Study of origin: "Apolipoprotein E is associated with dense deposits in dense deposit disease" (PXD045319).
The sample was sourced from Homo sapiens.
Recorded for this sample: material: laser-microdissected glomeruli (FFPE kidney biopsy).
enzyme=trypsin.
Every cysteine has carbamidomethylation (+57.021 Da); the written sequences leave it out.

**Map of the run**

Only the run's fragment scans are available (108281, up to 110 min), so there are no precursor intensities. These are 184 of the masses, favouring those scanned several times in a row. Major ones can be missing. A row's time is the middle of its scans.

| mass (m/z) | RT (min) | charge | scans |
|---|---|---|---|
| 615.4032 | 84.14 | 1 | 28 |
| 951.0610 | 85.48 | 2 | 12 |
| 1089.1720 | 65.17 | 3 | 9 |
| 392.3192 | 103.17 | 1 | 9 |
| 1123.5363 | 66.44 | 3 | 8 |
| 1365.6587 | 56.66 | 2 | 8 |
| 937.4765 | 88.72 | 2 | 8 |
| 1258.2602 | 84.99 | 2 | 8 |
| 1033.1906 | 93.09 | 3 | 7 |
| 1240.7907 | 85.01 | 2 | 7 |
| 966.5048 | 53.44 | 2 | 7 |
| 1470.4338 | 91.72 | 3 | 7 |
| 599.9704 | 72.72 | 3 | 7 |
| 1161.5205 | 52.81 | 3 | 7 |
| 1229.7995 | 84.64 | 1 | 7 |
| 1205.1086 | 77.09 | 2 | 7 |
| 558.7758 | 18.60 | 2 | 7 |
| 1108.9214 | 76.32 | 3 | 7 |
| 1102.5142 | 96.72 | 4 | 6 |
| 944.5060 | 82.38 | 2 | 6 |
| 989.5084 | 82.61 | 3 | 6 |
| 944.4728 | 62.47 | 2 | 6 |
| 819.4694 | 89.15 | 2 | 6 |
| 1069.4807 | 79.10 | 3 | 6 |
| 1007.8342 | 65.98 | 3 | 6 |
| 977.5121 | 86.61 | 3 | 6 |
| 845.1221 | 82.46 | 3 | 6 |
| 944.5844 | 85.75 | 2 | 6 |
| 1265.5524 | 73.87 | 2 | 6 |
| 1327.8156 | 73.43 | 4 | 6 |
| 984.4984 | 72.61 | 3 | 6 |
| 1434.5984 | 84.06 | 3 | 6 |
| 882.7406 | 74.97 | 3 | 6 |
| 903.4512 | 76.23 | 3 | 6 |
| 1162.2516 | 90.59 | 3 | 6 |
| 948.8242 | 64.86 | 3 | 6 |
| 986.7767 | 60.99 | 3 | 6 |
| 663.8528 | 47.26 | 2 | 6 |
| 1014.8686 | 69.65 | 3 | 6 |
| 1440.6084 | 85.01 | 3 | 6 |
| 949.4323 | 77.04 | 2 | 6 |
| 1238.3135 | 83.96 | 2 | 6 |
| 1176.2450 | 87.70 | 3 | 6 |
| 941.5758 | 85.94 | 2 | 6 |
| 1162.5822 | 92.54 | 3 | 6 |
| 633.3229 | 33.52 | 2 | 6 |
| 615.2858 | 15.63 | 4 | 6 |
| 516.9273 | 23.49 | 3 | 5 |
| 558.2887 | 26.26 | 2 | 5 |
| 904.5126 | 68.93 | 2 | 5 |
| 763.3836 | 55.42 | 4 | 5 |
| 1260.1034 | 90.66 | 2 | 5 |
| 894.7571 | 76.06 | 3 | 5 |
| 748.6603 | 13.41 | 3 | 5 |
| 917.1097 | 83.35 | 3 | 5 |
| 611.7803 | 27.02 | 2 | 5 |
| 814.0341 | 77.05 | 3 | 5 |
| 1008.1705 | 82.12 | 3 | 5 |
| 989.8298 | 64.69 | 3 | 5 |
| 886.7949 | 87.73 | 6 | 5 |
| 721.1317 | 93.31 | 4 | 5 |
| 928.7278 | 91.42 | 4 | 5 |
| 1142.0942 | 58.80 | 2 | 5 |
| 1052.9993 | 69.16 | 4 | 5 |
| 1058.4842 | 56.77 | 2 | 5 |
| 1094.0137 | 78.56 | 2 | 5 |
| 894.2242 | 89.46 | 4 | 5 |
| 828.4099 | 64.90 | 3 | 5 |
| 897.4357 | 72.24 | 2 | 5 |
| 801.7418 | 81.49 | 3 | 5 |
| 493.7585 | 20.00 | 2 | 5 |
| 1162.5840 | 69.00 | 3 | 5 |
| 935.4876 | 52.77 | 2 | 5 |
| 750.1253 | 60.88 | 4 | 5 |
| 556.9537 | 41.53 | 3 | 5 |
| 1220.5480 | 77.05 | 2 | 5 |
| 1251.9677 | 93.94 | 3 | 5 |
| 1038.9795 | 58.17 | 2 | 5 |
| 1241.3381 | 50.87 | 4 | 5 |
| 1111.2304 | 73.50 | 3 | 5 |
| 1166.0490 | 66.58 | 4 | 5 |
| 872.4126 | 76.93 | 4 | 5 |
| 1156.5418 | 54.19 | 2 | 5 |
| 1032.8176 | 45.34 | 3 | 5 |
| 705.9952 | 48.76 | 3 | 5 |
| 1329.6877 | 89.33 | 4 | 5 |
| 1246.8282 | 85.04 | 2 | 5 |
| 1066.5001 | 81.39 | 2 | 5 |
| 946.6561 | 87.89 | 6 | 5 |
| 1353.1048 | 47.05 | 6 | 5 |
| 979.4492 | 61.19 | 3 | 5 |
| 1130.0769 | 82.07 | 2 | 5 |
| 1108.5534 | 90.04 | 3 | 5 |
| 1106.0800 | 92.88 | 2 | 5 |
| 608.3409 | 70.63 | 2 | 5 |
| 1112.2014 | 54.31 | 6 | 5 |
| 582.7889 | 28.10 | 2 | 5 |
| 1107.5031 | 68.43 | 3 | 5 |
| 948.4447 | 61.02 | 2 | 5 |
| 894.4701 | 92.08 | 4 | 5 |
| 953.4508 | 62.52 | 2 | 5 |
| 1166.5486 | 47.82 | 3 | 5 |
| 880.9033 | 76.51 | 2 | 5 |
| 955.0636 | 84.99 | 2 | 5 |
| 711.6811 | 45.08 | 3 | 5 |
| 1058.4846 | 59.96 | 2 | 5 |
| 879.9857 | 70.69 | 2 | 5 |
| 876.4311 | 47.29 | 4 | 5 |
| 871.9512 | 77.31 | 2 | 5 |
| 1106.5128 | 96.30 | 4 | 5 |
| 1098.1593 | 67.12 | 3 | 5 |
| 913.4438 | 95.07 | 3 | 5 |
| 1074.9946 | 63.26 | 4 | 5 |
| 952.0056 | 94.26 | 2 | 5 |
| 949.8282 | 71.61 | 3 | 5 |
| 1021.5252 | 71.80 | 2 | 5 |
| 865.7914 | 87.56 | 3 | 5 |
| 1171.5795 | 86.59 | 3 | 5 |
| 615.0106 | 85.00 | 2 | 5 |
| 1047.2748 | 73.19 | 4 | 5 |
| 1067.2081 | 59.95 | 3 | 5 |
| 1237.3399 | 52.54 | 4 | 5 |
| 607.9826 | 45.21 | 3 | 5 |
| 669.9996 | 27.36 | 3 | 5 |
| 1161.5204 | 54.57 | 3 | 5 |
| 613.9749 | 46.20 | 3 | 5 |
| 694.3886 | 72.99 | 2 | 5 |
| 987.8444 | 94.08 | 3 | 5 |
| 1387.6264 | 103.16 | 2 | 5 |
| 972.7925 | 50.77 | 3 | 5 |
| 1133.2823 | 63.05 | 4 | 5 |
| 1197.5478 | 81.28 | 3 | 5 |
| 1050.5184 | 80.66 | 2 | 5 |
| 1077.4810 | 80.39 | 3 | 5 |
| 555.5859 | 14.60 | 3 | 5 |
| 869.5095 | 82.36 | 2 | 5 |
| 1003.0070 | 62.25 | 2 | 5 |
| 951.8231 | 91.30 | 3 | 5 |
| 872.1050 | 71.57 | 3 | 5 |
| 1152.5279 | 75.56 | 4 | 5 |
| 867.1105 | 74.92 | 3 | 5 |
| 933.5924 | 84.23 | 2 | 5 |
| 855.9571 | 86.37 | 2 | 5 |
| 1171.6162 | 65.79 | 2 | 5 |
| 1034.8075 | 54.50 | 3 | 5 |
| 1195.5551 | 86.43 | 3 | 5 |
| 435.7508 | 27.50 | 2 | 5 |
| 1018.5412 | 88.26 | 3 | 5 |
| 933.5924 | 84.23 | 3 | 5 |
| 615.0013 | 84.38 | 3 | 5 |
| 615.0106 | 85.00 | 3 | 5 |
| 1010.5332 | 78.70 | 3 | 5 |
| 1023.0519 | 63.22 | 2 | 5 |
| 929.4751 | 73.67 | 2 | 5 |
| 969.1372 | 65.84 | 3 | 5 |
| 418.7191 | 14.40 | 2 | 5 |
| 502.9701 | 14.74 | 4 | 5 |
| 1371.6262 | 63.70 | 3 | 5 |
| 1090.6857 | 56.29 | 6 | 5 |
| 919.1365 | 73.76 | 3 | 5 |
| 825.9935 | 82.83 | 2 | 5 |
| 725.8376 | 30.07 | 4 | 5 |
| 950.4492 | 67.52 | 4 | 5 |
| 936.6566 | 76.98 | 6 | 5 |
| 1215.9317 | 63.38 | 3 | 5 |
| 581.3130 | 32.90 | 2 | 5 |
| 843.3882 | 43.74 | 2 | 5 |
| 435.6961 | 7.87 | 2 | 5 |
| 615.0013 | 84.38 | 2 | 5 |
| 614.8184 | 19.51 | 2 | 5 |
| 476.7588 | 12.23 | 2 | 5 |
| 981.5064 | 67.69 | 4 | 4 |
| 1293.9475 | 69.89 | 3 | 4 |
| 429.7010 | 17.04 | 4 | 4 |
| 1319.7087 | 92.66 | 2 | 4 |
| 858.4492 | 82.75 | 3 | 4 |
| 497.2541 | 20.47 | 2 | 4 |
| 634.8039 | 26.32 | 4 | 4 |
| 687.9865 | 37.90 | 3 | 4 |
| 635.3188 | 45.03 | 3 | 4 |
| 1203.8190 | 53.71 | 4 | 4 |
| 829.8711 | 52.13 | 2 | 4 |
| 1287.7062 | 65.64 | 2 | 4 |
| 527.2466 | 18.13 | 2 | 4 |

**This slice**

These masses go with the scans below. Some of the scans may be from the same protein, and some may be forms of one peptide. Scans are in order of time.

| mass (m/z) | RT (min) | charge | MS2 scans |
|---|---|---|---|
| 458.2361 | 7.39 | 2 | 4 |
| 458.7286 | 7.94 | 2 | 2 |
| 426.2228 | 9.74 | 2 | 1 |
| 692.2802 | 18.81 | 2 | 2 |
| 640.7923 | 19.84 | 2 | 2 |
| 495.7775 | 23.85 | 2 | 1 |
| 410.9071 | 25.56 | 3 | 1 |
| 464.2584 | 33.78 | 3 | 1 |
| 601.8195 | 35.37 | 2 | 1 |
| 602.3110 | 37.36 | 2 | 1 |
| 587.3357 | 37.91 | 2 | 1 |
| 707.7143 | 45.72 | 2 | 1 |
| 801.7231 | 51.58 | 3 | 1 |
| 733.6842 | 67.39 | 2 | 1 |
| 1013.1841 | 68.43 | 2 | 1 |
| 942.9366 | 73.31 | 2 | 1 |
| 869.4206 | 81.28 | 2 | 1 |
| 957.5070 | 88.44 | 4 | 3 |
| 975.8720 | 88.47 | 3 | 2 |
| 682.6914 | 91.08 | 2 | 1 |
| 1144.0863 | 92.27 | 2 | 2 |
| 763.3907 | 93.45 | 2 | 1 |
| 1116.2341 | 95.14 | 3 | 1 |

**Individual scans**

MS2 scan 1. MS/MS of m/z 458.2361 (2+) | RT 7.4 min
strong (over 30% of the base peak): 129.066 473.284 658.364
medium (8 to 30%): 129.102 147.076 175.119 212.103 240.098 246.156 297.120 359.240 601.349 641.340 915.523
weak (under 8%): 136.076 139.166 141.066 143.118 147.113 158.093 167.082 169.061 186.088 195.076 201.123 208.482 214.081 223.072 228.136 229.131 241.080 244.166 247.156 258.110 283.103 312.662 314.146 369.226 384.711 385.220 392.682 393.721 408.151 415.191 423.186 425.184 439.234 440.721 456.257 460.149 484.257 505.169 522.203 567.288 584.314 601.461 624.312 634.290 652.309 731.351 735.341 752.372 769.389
Top hit: EQGQNLAR
Reliability: 0.99
Peaks accounted for:
175.119  y1
246.156  y2
359.240  y3
473.284  y4
601.349  y5
658.364  y6
393.721  y7++
258.110  b2
158.093  y1-NH3
229.131  y2-NH3
456.257  y4-NH3
584.314  y5-NH3
641.340  y6-NH3
769.389  y7-NH3
240.098  b2-H2O
241.080  b2-NH3
297.120  b3-H2O
425.184  b4-H2O
652.309  b6-H2O
186.088  QG internal
228.136  NL internal
314.146  QGQ internal

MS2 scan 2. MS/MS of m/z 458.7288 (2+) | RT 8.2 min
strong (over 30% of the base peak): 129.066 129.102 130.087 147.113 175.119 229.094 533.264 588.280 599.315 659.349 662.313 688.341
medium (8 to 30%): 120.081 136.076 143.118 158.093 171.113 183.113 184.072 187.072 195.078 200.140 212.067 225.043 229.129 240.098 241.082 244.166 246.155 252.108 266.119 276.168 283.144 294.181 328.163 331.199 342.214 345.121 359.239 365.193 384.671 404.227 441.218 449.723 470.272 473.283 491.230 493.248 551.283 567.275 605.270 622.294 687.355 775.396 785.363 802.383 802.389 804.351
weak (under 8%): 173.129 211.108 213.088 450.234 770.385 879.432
Relative to scan 1, the neutral mass is about 0.99 Da heavier. Recurring here: that scan's y1, y2, y3 and y4. Moved by the same mass: that scan's y6 to 659.349.
Top hit: EQGQ(deam)NLAR
Reliability: 0.95
Peaks accounted for:
175.119  y1
246.155  y2
359.239  y3
473.283  y4
659.349  y6
158.093  y1-NH3
229.129  y2-NH3
342.214  y3-NH3
770.385  y7-NH3
240.098  b2-H2O
241.082  b2-NH3
449.723  precursor-H2O++

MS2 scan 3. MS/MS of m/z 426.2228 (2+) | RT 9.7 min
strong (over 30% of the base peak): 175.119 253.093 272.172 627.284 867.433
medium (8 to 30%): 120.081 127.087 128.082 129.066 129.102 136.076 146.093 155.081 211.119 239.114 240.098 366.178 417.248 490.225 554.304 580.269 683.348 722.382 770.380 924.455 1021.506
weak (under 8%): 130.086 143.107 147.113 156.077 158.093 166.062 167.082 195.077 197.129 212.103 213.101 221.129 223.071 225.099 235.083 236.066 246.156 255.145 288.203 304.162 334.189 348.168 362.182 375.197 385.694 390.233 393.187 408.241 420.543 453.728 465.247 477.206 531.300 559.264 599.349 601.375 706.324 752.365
Top hit: DHIVDPR
Reliability: 0.98
Peaks accounted for:
175.119  y1
272.172  y2
599.349  y5
253.093  b2
366.178  b3
465.247  b4
580.269  b5
158.093  y1-NH3
255.145  y2-NH3
235.083  b2-H2O
348.168  b3-H2O
225.099  a2
Likely co-fragmented peptide: QQPGPSEHIER [z=3] - y2 304.162, y3 417.248, y4 554.304, y5 683.348, y6 770.380, y7 867.433, y8 924.455, y9 1021.506

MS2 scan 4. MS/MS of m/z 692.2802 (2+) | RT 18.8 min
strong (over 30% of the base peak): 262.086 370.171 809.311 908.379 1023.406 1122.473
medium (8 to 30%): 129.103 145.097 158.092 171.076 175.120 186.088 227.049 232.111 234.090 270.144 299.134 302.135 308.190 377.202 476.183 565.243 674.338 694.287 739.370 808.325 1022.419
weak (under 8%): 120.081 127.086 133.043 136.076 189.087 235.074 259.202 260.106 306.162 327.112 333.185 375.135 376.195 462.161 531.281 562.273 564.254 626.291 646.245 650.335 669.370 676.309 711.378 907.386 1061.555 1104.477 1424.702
Top hit: no confident match

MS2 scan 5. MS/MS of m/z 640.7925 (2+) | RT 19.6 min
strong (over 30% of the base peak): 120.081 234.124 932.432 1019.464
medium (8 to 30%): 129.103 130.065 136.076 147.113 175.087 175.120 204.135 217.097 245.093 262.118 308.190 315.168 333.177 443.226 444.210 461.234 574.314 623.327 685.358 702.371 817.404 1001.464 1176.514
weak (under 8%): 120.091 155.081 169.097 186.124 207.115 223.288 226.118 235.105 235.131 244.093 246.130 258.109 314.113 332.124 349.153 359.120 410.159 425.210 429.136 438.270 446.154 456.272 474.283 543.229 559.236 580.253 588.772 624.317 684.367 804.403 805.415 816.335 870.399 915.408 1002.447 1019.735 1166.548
Top hit: NFSDN(deam)QLQEGK
Reliability: 0.98
Peaks accounted for:
147.113  y1
204.135  y2
333.177  y3
461.234  y4
574.314  y5
702.371  y6
817.404  y7
932.432  y8
1019.464  y9
262.118  b2
349.153  b3
129.103  y1-H2O
186.124  y2-H2O
315.168  y3-H2O
443.226  y4-H2O
444.210  y4-NH3
684.367  y6-H2O
685.358  y6-NH3
915.408  y8-NH3
1001.464  y9-H2O
1002.447  y9-NH3
245.093  b2-NH3
332.124  b3-NH3
234.124  a2
207.115  FS-CO internal
217.097  FS-H2O internal
235.105  FS internal
244.093  N(deam)Q internal
258.109  QE internal
359.120  DN(deam)Q internal
446.154  SDN(deam)Q internal
120.081  imm. F

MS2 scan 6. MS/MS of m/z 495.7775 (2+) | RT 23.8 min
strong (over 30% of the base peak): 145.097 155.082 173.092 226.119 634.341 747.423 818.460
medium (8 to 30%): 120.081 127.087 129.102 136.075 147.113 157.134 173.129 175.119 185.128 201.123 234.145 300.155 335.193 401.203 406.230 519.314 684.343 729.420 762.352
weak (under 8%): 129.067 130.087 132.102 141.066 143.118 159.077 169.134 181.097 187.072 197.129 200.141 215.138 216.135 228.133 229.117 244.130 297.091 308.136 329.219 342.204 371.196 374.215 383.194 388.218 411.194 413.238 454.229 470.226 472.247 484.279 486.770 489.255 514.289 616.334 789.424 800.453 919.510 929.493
Top hit: ATAIDIATSK
Reliability: 0.99
Peaks accounted for:
147.113  y1
234.145  y2
335.193  y3
406.230  y4
519.314  y5
634.341  y6
747.423  y7
374.215  y7++
818.460  y8
919.510  y9
173.092  b2
244.130  b3
129.102  y1-H2O
130.087  y1-NH3
388.218  y4-H2O
616.334  y6-H2O
729.420  y7-H2O
800.453  y8-H2O
155.082  b2-H2O
226.119  b3-H2O
454.229  b5-H2O
145.097  a2
216.135  a3
486.770  precursor-H2O++
157.134  AI-CO internal
185.128  AI internal
201.123  ID-CO internal
229.117  ID internal
300.155  AID internal
342.204  IDI internal
401.203  TAID internal
413.238  AIDI internal

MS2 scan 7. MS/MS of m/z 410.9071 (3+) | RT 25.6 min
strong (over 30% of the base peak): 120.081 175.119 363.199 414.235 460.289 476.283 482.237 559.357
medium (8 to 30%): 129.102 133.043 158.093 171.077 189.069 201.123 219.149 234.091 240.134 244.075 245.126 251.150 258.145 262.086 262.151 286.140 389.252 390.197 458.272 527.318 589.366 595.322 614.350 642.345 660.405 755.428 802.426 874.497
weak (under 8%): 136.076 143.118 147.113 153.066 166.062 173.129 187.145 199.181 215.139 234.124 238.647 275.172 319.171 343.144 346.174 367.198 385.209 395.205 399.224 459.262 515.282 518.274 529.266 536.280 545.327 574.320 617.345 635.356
Top hit: VEKDGLILTSR
Reliability: 0.99
Peaks accounted for:
175.119  y1
262.151  y2
363.199  y3
476.283  y4
238.647  y4++
589.366  y5
874.497  y8
529.266  b5
642.345  b6
755.428  b7
158.093  y1-NH3
245.126  y2-NH3
346.174  y3-NH3
458.272  y4-H2O
459.262  y4-NH3
201.123  a2
614.350  a6
286.140  DGL internal
399.224  DGLI internal
414.235  KDGL internal

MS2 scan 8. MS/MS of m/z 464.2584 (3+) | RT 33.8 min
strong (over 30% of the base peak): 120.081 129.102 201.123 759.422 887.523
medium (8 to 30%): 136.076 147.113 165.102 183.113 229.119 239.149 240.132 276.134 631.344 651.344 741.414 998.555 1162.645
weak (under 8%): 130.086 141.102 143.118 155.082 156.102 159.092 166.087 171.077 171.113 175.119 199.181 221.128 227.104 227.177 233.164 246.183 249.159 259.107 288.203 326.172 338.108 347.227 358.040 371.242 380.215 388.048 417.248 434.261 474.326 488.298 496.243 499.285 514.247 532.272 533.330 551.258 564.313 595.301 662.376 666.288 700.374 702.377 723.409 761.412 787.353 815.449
Top hit: DLFQKPEVSTVK
Reliability: 0.99
Peaks accounted for:
147.113  y1
246.183  y2
347.227  y3
434.261  y4
533.330  y5
662.376  y6
759.422  y7
380.215  y7++
887.523  y8
1162.645  y10
229.119  b2
129.102  y1-H2O
130.086  y1-NH3
741.414  y7-H2O
998.555  y9-NH3
499.285  y9-H2O++
201.123  a2
227.104  PE internal
276.134  FQ internal
326.172  PEV internal
120.081  imm. F

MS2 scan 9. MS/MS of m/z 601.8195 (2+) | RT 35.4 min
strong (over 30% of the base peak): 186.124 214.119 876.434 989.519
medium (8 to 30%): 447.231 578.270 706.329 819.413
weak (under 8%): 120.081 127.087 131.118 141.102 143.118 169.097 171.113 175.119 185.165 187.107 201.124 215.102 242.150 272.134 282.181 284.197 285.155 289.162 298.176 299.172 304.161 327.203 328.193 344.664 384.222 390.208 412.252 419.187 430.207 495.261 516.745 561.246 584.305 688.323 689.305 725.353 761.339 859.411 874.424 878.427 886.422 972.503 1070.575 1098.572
Top hit: NVIGLQMGTNR
Reliability: 0.99
Peaks accounted for:
175.119  y1
289.162  y2
390.208  y3
447.231  y4
578.270  y5
706.329  y6
819.413  y7
876.434  y8
989.519  y9
495.261  y9++
214.119  b2
327.203  b3
384.222  b4
272.134  y2-NH3
430.207  y4-NH3
561.246  y5-NH3
688.323  y6-H2O
689.305  y6-NH3
344.664  y6-H2O++
859.411  y8-NH3
1070.575  y10-H2O
186.124  a2
143.118  IG-CO internal
171.113  IG internal
242.150  LQ internal
284.197  IGL internal
299.172  GLQ internal
412.252  IGLQ internal

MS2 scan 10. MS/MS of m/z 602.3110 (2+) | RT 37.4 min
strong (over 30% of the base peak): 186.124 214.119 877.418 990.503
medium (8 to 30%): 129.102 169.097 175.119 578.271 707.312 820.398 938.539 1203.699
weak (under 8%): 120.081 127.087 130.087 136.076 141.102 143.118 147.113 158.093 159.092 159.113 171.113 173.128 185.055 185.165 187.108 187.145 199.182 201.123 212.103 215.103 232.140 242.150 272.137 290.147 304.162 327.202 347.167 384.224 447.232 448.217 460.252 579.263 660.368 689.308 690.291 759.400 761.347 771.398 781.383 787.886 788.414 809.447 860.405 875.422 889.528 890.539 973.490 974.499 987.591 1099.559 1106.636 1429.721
Relative to scan 9, the neutral mass is about 0.98 Da heavier. The peaks in common include that scan's b2, b3, b4, y1, y4 and y5. Shifted by that mass: that scan's y6 to 707.312, y7 to 820.398, y8 to 877.418, y9 to 990.503.
Top hit: NVIGLQ(deam)MGTNR
Reliability: 0.60
Alternatives: NVIGLQMGTN(deam)R (0.35)
The fragments leave the site open.
Peaks accounted for, assuming the first:
175.119  y1
447.232  y4
578.271  y5
707.312  y6
820.398  y7
877.418  y8
990.503  y9
214.119  b2
327.202  b3
384.224  b4
158.093  y1-NH3
272.137  y2-NH3
689.308  y6-H2O
690.291  y6-NH3
186.124  a2
143.118  IG-CO internal
171.113  IG internal

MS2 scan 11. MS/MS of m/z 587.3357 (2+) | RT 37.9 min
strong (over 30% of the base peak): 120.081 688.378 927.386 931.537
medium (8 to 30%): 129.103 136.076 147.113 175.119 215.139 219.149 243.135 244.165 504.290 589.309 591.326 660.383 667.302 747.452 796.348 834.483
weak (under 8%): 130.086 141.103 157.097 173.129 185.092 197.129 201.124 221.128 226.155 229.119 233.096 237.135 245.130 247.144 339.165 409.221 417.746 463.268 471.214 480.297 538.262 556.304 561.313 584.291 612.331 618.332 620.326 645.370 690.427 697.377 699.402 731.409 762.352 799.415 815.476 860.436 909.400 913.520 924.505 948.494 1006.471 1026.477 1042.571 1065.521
Top hit: IEPSGPIHVPK
Reliability: 0.99
Peaks accounted for:
147.113  y1
244.165  y2
480.297  y4
690.427  y6
747.452  y7
834.483  y8
417.746  y8++
931.537  y9
243.135  b2
129.103  y1-H2O
130.086  y1-NH3
226.155  y2-H2O
463.268  y4-NH3
913.520  y9-H2O
1042.571  y10-H2O
215.139  a2
339.165  PSGP internal
589.309  PSGPIH internal

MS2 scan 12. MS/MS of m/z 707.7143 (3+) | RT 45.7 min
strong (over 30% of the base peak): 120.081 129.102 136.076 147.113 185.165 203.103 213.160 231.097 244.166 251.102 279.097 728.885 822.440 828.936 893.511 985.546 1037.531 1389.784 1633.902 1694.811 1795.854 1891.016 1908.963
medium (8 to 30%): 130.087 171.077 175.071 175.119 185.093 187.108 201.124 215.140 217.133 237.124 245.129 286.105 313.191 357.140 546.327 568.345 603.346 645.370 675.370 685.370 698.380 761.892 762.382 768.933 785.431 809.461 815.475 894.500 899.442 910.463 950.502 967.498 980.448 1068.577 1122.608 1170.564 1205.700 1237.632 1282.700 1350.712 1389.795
Top hit: TQ(deam)GSLPFPSPSKPVEPLNPK
Reliability: 0.90
Peaks accounted for:
147.113  y1
244.166  y2
568.345  y5
893.511  y8
1205.700  y11
603.346  y11++
1389.784  y13
768.933  y14++
1633.902  y15
1891.016  y18
231.097  b2
129.102  y1-H2O
130.087  y1-NH3
357.140  b4-H2O
203.103  a2
120.081  imm. F

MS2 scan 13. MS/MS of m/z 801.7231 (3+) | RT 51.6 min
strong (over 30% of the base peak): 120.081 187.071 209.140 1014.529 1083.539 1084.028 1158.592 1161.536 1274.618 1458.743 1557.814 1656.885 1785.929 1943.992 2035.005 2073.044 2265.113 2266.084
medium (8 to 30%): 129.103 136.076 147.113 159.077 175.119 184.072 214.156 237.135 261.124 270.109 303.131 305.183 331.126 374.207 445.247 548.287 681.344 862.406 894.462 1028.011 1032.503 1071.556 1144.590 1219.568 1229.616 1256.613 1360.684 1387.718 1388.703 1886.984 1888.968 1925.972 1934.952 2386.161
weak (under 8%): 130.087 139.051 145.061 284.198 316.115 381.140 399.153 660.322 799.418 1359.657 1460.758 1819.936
Top hit: GSGEEGTEVVALLESERPEEGTK
Reliability: 0.99
Peaks accounted for:
147.113  y1
305.183  y3
660.322  y6
1032.503  y9
1161.536  y10
1274.618  y11
1387.718  y12
1458.743  y13
1557.814  y14
1656.885  y15
1785.929  y16
1886.984  y17
1943.992  y18
2073.044  y19
145.061  b2
331.126  b4
129.103  y1-H2O
130.087  y1-NH3
1256.613  y11-H2O
1925.972  y18-H2O
1028.011  y19-H2O++
184.072  b3-H2O
303.131  a4
159.077  GT internal
187.071  GE internal
284.198  VAL internal
316.115  GEE internal

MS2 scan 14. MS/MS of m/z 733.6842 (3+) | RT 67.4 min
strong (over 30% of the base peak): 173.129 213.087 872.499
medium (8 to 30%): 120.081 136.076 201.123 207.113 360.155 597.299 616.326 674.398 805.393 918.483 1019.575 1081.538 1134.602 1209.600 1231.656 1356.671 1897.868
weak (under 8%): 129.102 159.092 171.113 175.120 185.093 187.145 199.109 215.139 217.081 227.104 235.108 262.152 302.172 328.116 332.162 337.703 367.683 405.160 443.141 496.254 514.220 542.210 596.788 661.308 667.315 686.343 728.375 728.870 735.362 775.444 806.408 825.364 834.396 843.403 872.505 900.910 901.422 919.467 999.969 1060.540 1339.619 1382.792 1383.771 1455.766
Top hit: SLTPDDDVFQYLAHTYASR
Reliability: 0.99
Peaks accounted for:
175.120  y1
262.152  y2
496.254  y4
597.299  y5
367.683  y6++
805.393  y7
918.483  y8
1081.538  y9
1209.600  y10
1356.671  y11
728.375  y12++
843.403  y14++
900.910  y15++
1897.868  y16
999.969  y17++
201.123  b2
302.172  b3
596.788  y10-NH3++
834.396  y14-H2O++
825.364  b8-H2O
173.129  a2
328.116  PDD internal
443.141  PDDD internal
542.210  PDDDV internal
120.081  imm. F
136.076  imm. Y
728.870  y12++ 13C
Likely co-fragmented peptide: SFPDFPTPGVVFR [z=2] - b2 235.108, b3 332.162, y6 674.398, y7 775.444, y8 872.499, y9 1019.575, y10 1134.602, y11 1231.656

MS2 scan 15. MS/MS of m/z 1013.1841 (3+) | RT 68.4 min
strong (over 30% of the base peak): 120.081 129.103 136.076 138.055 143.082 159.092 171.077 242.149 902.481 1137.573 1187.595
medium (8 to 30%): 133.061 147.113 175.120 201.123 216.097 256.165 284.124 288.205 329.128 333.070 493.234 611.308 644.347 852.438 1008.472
Top hit: unknown

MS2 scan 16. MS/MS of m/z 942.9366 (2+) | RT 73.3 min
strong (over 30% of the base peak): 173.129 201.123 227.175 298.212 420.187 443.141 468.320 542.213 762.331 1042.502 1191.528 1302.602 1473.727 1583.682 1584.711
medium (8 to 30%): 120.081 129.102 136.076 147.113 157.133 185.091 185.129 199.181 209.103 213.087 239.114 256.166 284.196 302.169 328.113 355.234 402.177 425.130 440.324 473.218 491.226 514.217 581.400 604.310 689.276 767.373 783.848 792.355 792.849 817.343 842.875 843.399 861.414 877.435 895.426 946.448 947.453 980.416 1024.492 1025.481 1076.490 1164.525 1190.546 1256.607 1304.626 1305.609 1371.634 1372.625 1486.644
Relative to scan 14, this peptide measures about 314.17 Da lighter. The peaks in common include that scan's b2 and b3. Moved by the same mass: that scan's y7 to 491.226 (y4 here), y8 to 604.310 (y5 here), y9 to 767.373 (y6 here), y10 to 895.426 (y7 here), y11 to 1042.502 (y8 here).
Top hit: SLTPDDDVFQYLAHTY
Reliability: 0.99
Peaks accounted for:
420.187  y3
491.226  y4
604.310  y5
767.373  y6
895.426  y7
1042.502  y8
1256.607  y10
1371.634  y11
1486.644  y12
1583.682  y13
792.355  y13++
842.875  y14++
201.123  b2
302.169  b3
402.177  y3-H2O
473.218  y4-H2O
877.435  y7-H2O
1024.492  y8-H2O
1025.481  y8-NH3
783.848  y13-NH3++
1584.711  b14-H2O
843.399  b15-H2O++
173.129  a2
157.133  LA-CO internal
185.091  PD-CO internal
185.129  LA internal
209.103  AH internal
213.087  PD internal
239.114  HT internal
328.113  PDD internal
443.141  PDDD internal
542.213  PDDDV internal
689.276  PDDDVF internal
120.081  imm. F
136.076  imm. Y
1372.625  y11 13C

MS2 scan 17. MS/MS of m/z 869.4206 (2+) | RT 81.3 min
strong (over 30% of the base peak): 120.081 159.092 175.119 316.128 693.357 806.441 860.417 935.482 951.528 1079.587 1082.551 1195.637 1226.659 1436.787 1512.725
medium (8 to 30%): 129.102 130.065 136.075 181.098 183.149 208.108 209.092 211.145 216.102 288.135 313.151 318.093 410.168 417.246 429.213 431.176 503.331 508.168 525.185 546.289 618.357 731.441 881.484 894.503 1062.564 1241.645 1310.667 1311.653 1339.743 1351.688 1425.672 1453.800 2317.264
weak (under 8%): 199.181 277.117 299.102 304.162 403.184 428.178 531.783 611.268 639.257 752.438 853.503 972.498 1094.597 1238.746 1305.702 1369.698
Top hit: QPSN(deam)DLFEIFEIER
Reliability: 0.99
Peaks accounted for:
175.119  y1
304.162  y2
417.246  y3
546.289  y4
693.357  y5
806.441  y6
935.482  y7
1082.551  y8
1195.637  y9
1310.667  y10
1512.725  y12
313.151  b3
428.178  b4
208.108  b2-H2O
209.092  b2-NH3
410.168  b4-H2O
639.257  b6-NH3
860.417  precursor-H2O++
277.117  FE internal
318.093  SN(deam)D internal
431.176  SN(deam)DL internal
120.081  imm. F

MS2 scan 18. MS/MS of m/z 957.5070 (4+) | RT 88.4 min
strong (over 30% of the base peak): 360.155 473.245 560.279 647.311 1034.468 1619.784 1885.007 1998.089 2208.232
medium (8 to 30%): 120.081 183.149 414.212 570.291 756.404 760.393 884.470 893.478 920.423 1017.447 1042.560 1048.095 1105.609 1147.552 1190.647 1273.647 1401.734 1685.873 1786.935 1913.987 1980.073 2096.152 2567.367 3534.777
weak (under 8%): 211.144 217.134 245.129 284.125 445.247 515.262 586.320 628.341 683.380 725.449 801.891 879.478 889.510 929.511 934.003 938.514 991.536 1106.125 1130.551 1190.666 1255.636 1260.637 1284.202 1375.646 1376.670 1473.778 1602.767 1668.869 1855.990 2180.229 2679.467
Top hit: YLHTLQSLSTEKPSTVVLPLPFDLLNCLSSPSNR
Reliability: 0.99
Peaks accounted for:
473.245  y4
560.279  y5
647.311  y6
760.393  y7
920.423  y8
1034.468  y9
1147.552  y10
1260.637  y11
1375.646  y12
1619.784  y14
414.212  b3
515.262  b4
628.341  b5
756.404  b6
1273.647  b11
1401.734  b12
893.478  b16++
1885.007  b17
1998.089  b18
2208.232  b20
2567.367  b23
1284.202  b23++
1017.447  y9-NH3
1602.767  y14-NH3
801.891  y14-NH3++
938.514  b8-H2O
1255.636  b11-H2O
1668.869  b15-H2O
884.470  b16-H2O++
934.003  b17-H2O++
1980.073  b18-H2O
2180.229  a20
183.149  LP-CO internal
211.144  LP internal
217.134  PF-CO internal
245.129  PF internal
360.155  PFD internal
570.291  PLPFD internal
586.320  PFDLL internal
683.380  PLPFDL internal
120.081  imm. F

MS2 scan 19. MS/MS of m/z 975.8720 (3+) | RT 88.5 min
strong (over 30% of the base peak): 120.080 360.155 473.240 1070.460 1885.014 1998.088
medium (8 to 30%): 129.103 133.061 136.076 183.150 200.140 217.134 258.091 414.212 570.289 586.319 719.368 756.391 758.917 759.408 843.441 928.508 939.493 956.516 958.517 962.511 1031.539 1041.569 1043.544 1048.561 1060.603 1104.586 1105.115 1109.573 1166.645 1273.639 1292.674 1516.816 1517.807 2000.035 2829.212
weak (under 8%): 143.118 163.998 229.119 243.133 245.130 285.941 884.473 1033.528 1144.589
Against scan 18, this peptide measures about 901.40 Da lighter. The peaks in common include scan 18's b3, b6, b11, b17 and b18. Shifted by that mass: scan 18's y9 to 133.061 (y1 here).
Top hit: YLHTLQSLSTEKPSTVVLPLPFDLLN
Reliability: 0.90
Peaks accounted for:
133.061  y1
928.508  y8
414.212  b3
756.391  b6
843.441  b7
956.516  b8
1043.544  b9
1144.589  b10
1273.639  b11
1885.014  b17
1998.088  b18
229.119  y2-NH3
939.493  b8-NH3
884.473  b16-H2O++
360.155  PFD internal
473.240  LPFD internal
570.289  PLPFD internal
586.319  PFDLL internal
120.080  imm. F
136.076  imm. Y

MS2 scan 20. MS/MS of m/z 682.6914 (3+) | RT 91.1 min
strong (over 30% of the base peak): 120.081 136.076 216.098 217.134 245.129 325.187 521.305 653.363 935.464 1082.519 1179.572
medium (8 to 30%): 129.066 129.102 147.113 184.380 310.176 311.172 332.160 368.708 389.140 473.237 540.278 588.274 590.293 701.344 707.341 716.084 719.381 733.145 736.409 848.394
Top hit: TNPLNITLPFSFIDYYK
Reliability: 0.99
Peaks accounted for:
147.113  y1
310.176  y2
473.237  y3
588.274  y4
701.344  y5
935.464  y7
1082.519  y8
1179.572  y9
590.293  y9++
216.098  b2
540.278  b5
653.363  b6
129.102  y1-H2O
736.409  b7-H2O
217.134  PF-CO internal
245.129  PF internal
325.187  NPL internal
332.160  PFS internal
707.341  PFSFID internal
120.081  imm. F
136.076  imm. Y

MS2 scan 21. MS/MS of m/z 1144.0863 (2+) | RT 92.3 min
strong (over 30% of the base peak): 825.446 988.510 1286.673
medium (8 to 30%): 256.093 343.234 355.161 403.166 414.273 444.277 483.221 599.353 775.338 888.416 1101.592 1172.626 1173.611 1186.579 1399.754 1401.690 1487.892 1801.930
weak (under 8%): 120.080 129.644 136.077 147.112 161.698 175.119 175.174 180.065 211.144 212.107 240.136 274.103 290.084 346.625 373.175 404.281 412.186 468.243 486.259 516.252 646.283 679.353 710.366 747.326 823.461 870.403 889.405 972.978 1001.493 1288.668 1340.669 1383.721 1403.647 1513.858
Top hit: DGTVLCELINALYPEGQAPVK
Reliability: 0.99
Peaks accounted for:
147.112  y1
343.234  y3
414.273  y4
599.353  y6
825.446  y8
988.510  y9
1101.592  y10
1172.626  y11
1286.673  y12
1399.754  y13
1801.930  y16
274.103  b3
373.175  b4
486.259  b5
646.283  b6
775.338  b7
888.416  b8
1001.493  b9
1186.579  b11
256.093  b3-H2O
355.161  b4-H2O
468.243  b5-H2O
870.403  b8-H2O
403.166  LCE internal
483.221  PEGQA internal
516.252  LCEL internal
136.077  imm. Y

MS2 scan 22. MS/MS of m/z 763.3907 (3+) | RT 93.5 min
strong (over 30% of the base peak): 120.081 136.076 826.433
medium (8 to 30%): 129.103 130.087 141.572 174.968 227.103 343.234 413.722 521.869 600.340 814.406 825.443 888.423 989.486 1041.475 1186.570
Compared with scan 21, this peptide measures about 0.99 Da heavier. Shared peaks include scan 21's b8, b11 and y3. Shifted by that mass: scan 21's y6 to 600.340, y8 to 826.433, y9 to 989.486.
Top hit: DGTVLCELINALYPEGQ(deam)APVK
Reliability: 0.85
Peaks accounted for:
343.234  y3
600.340  y6
826.433  y8
413.722  y8++
989.486  y9
888.423  b8
1186.570  b11
129.103  y1-H2O
130.087  y1-NH3
227.103  PE internal
136.076  imm. Y

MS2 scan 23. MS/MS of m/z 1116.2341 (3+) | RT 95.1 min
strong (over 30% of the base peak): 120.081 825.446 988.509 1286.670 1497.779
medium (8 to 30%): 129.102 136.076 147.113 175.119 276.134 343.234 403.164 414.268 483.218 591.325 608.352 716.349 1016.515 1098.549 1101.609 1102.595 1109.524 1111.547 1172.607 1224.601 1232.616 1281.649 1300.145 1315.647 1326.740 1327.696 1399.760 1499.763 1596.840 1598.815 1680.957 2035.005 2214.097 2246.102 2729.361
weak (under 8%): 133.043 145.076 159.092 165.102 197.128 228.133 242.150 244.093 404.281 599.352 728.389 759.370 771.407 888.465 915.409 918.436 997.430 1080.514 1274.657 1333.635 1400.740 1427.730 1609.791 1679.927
Relative to scan 21, this peptide measures about 1059.52 Da heavier. The peaks in common include scan 21's y1, y3, y4, y6, y8, y9, y12 and y13. Moved by the same mass: that scan's b11 to 2246.102 (b19 here).
Top hit: ENFQNWLKDGTVLCELINALYPEGQAPVK
Reliability: 0.90
Peaks accounted for:
147.113  y1
343.234  y3
414.268  y4
599.352  y6
728.389  y7
825.446  y8
988.509  y9
1286.670  y12
1399.760  y13
244.093  b2
2246.102  b19
129.102  y1-H2O
915.409  b7-NH3
197.128  PV internal
228.133  IN internal
276.134  FQ internal
403.164  LCE internal
483.218  PEGQA internal
120.081  imm. F
133.043  imm. C(cam)
136.076  imm. Y
159.092  imm. W

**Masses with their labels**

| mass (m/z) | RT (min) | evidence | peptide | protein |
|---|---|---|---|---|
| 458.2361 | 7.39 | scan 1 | EQGQNLAR | RAP1B (or a close relative) |
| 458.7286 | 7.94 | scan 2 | EQGQ(deam)NLAR | RAP1B (or a close relative) |
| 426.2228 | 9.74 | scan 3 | DHIVDPR | NFASC |
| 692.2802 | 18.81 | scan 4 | no label | - |
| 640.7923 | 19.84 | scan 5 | NFSDN(deam)QLQEGK | TAGLN2 |
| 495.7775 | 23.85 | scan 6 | ATAIDIATSK | HSPA12A |
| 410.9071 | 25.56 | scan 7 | VEKDGLILTSR | PARK7 |
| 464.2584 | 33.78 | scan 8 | DLFQKPEVSTVK | HSPA12A |
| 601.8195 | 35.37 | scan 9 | NVIGLQMGTNR | TAGLN2 |
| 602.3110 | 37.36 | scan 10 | NVIGLQ(deam)MGTNR (site uncertain) | TAGLN2 |
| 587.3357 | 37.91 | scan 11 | IEPSGPIHVPK | NPNT |
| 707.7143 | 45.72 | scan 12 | TQ(deam)GSLPFPSPSKPVEPLNPK | NPHS2 |
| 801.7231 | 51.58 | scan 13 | GSGEEGTEVVALLESERPEEGTK | NPHS2 |
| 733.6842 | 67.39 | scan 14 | SLTPDDDVFQYLAHTYASR | CPM |
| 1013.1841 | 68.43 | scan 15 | no label | - |
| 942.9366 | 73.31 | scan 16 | SLTPDDDVFQYLAHTY | CPM |
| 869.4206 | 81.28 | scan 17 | QPSN(deam)DLFEIFEIER | NPNT |
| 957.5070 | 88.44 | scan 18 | YLHTLQSLSTEKPSTVVLPLPFDLLNCLSSPSNR | NPHS2 |
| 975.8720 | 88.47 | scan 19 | YLHTLQSLSTEKPSTVVLPLPFDLLN | NPHS2 |
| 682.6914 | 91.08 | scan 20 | TNPLNITLPFSFIDYYK | HSPA12A |
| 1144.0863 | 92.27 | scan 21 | DGTVLCELINALYPEGQAPVK | TAGLN2 |
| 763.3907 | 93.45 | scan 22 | DGTVLCELINALYPEGQ(deam)APVK | TAGLN2 |
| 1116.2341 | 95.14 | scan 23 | ENFQNWLKDGTVLCELINALYPEGQAPVK | TAGLN2 |

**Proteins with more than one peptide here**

- Scans 5, 9, 10, 21, 22 and 23: 4 peptides of Transgelin-2 (TAGLN2, P37802). These scans cover residues 50-78 and 161-182 of its 199 residues.
- Scans 6, 8 and 20: 3 peptides of Heat shock 70 kDa protein 12A (HSPA12A, O43301). These scans cover residues 398-414, 465-476 and 655-664 of its 675 residues.
- Scans 11 and 17: 2 peptides of Nephronectin (NPNT, Q6UXI9). These scans cover residues 261-271 and 390-403 of its 565 residues.
- Scans 12, 13, 18 and 19: 4 peptides of Podocin (NPHS2, Q9NP85). These scans cover residues 72-94 and 323-376 of its 383 residues.
- Scans 14 and 16: 2 peptides of Carboxypeptidase M (CPM, P14384). These scans cover residues 214-232 of its 443 residues.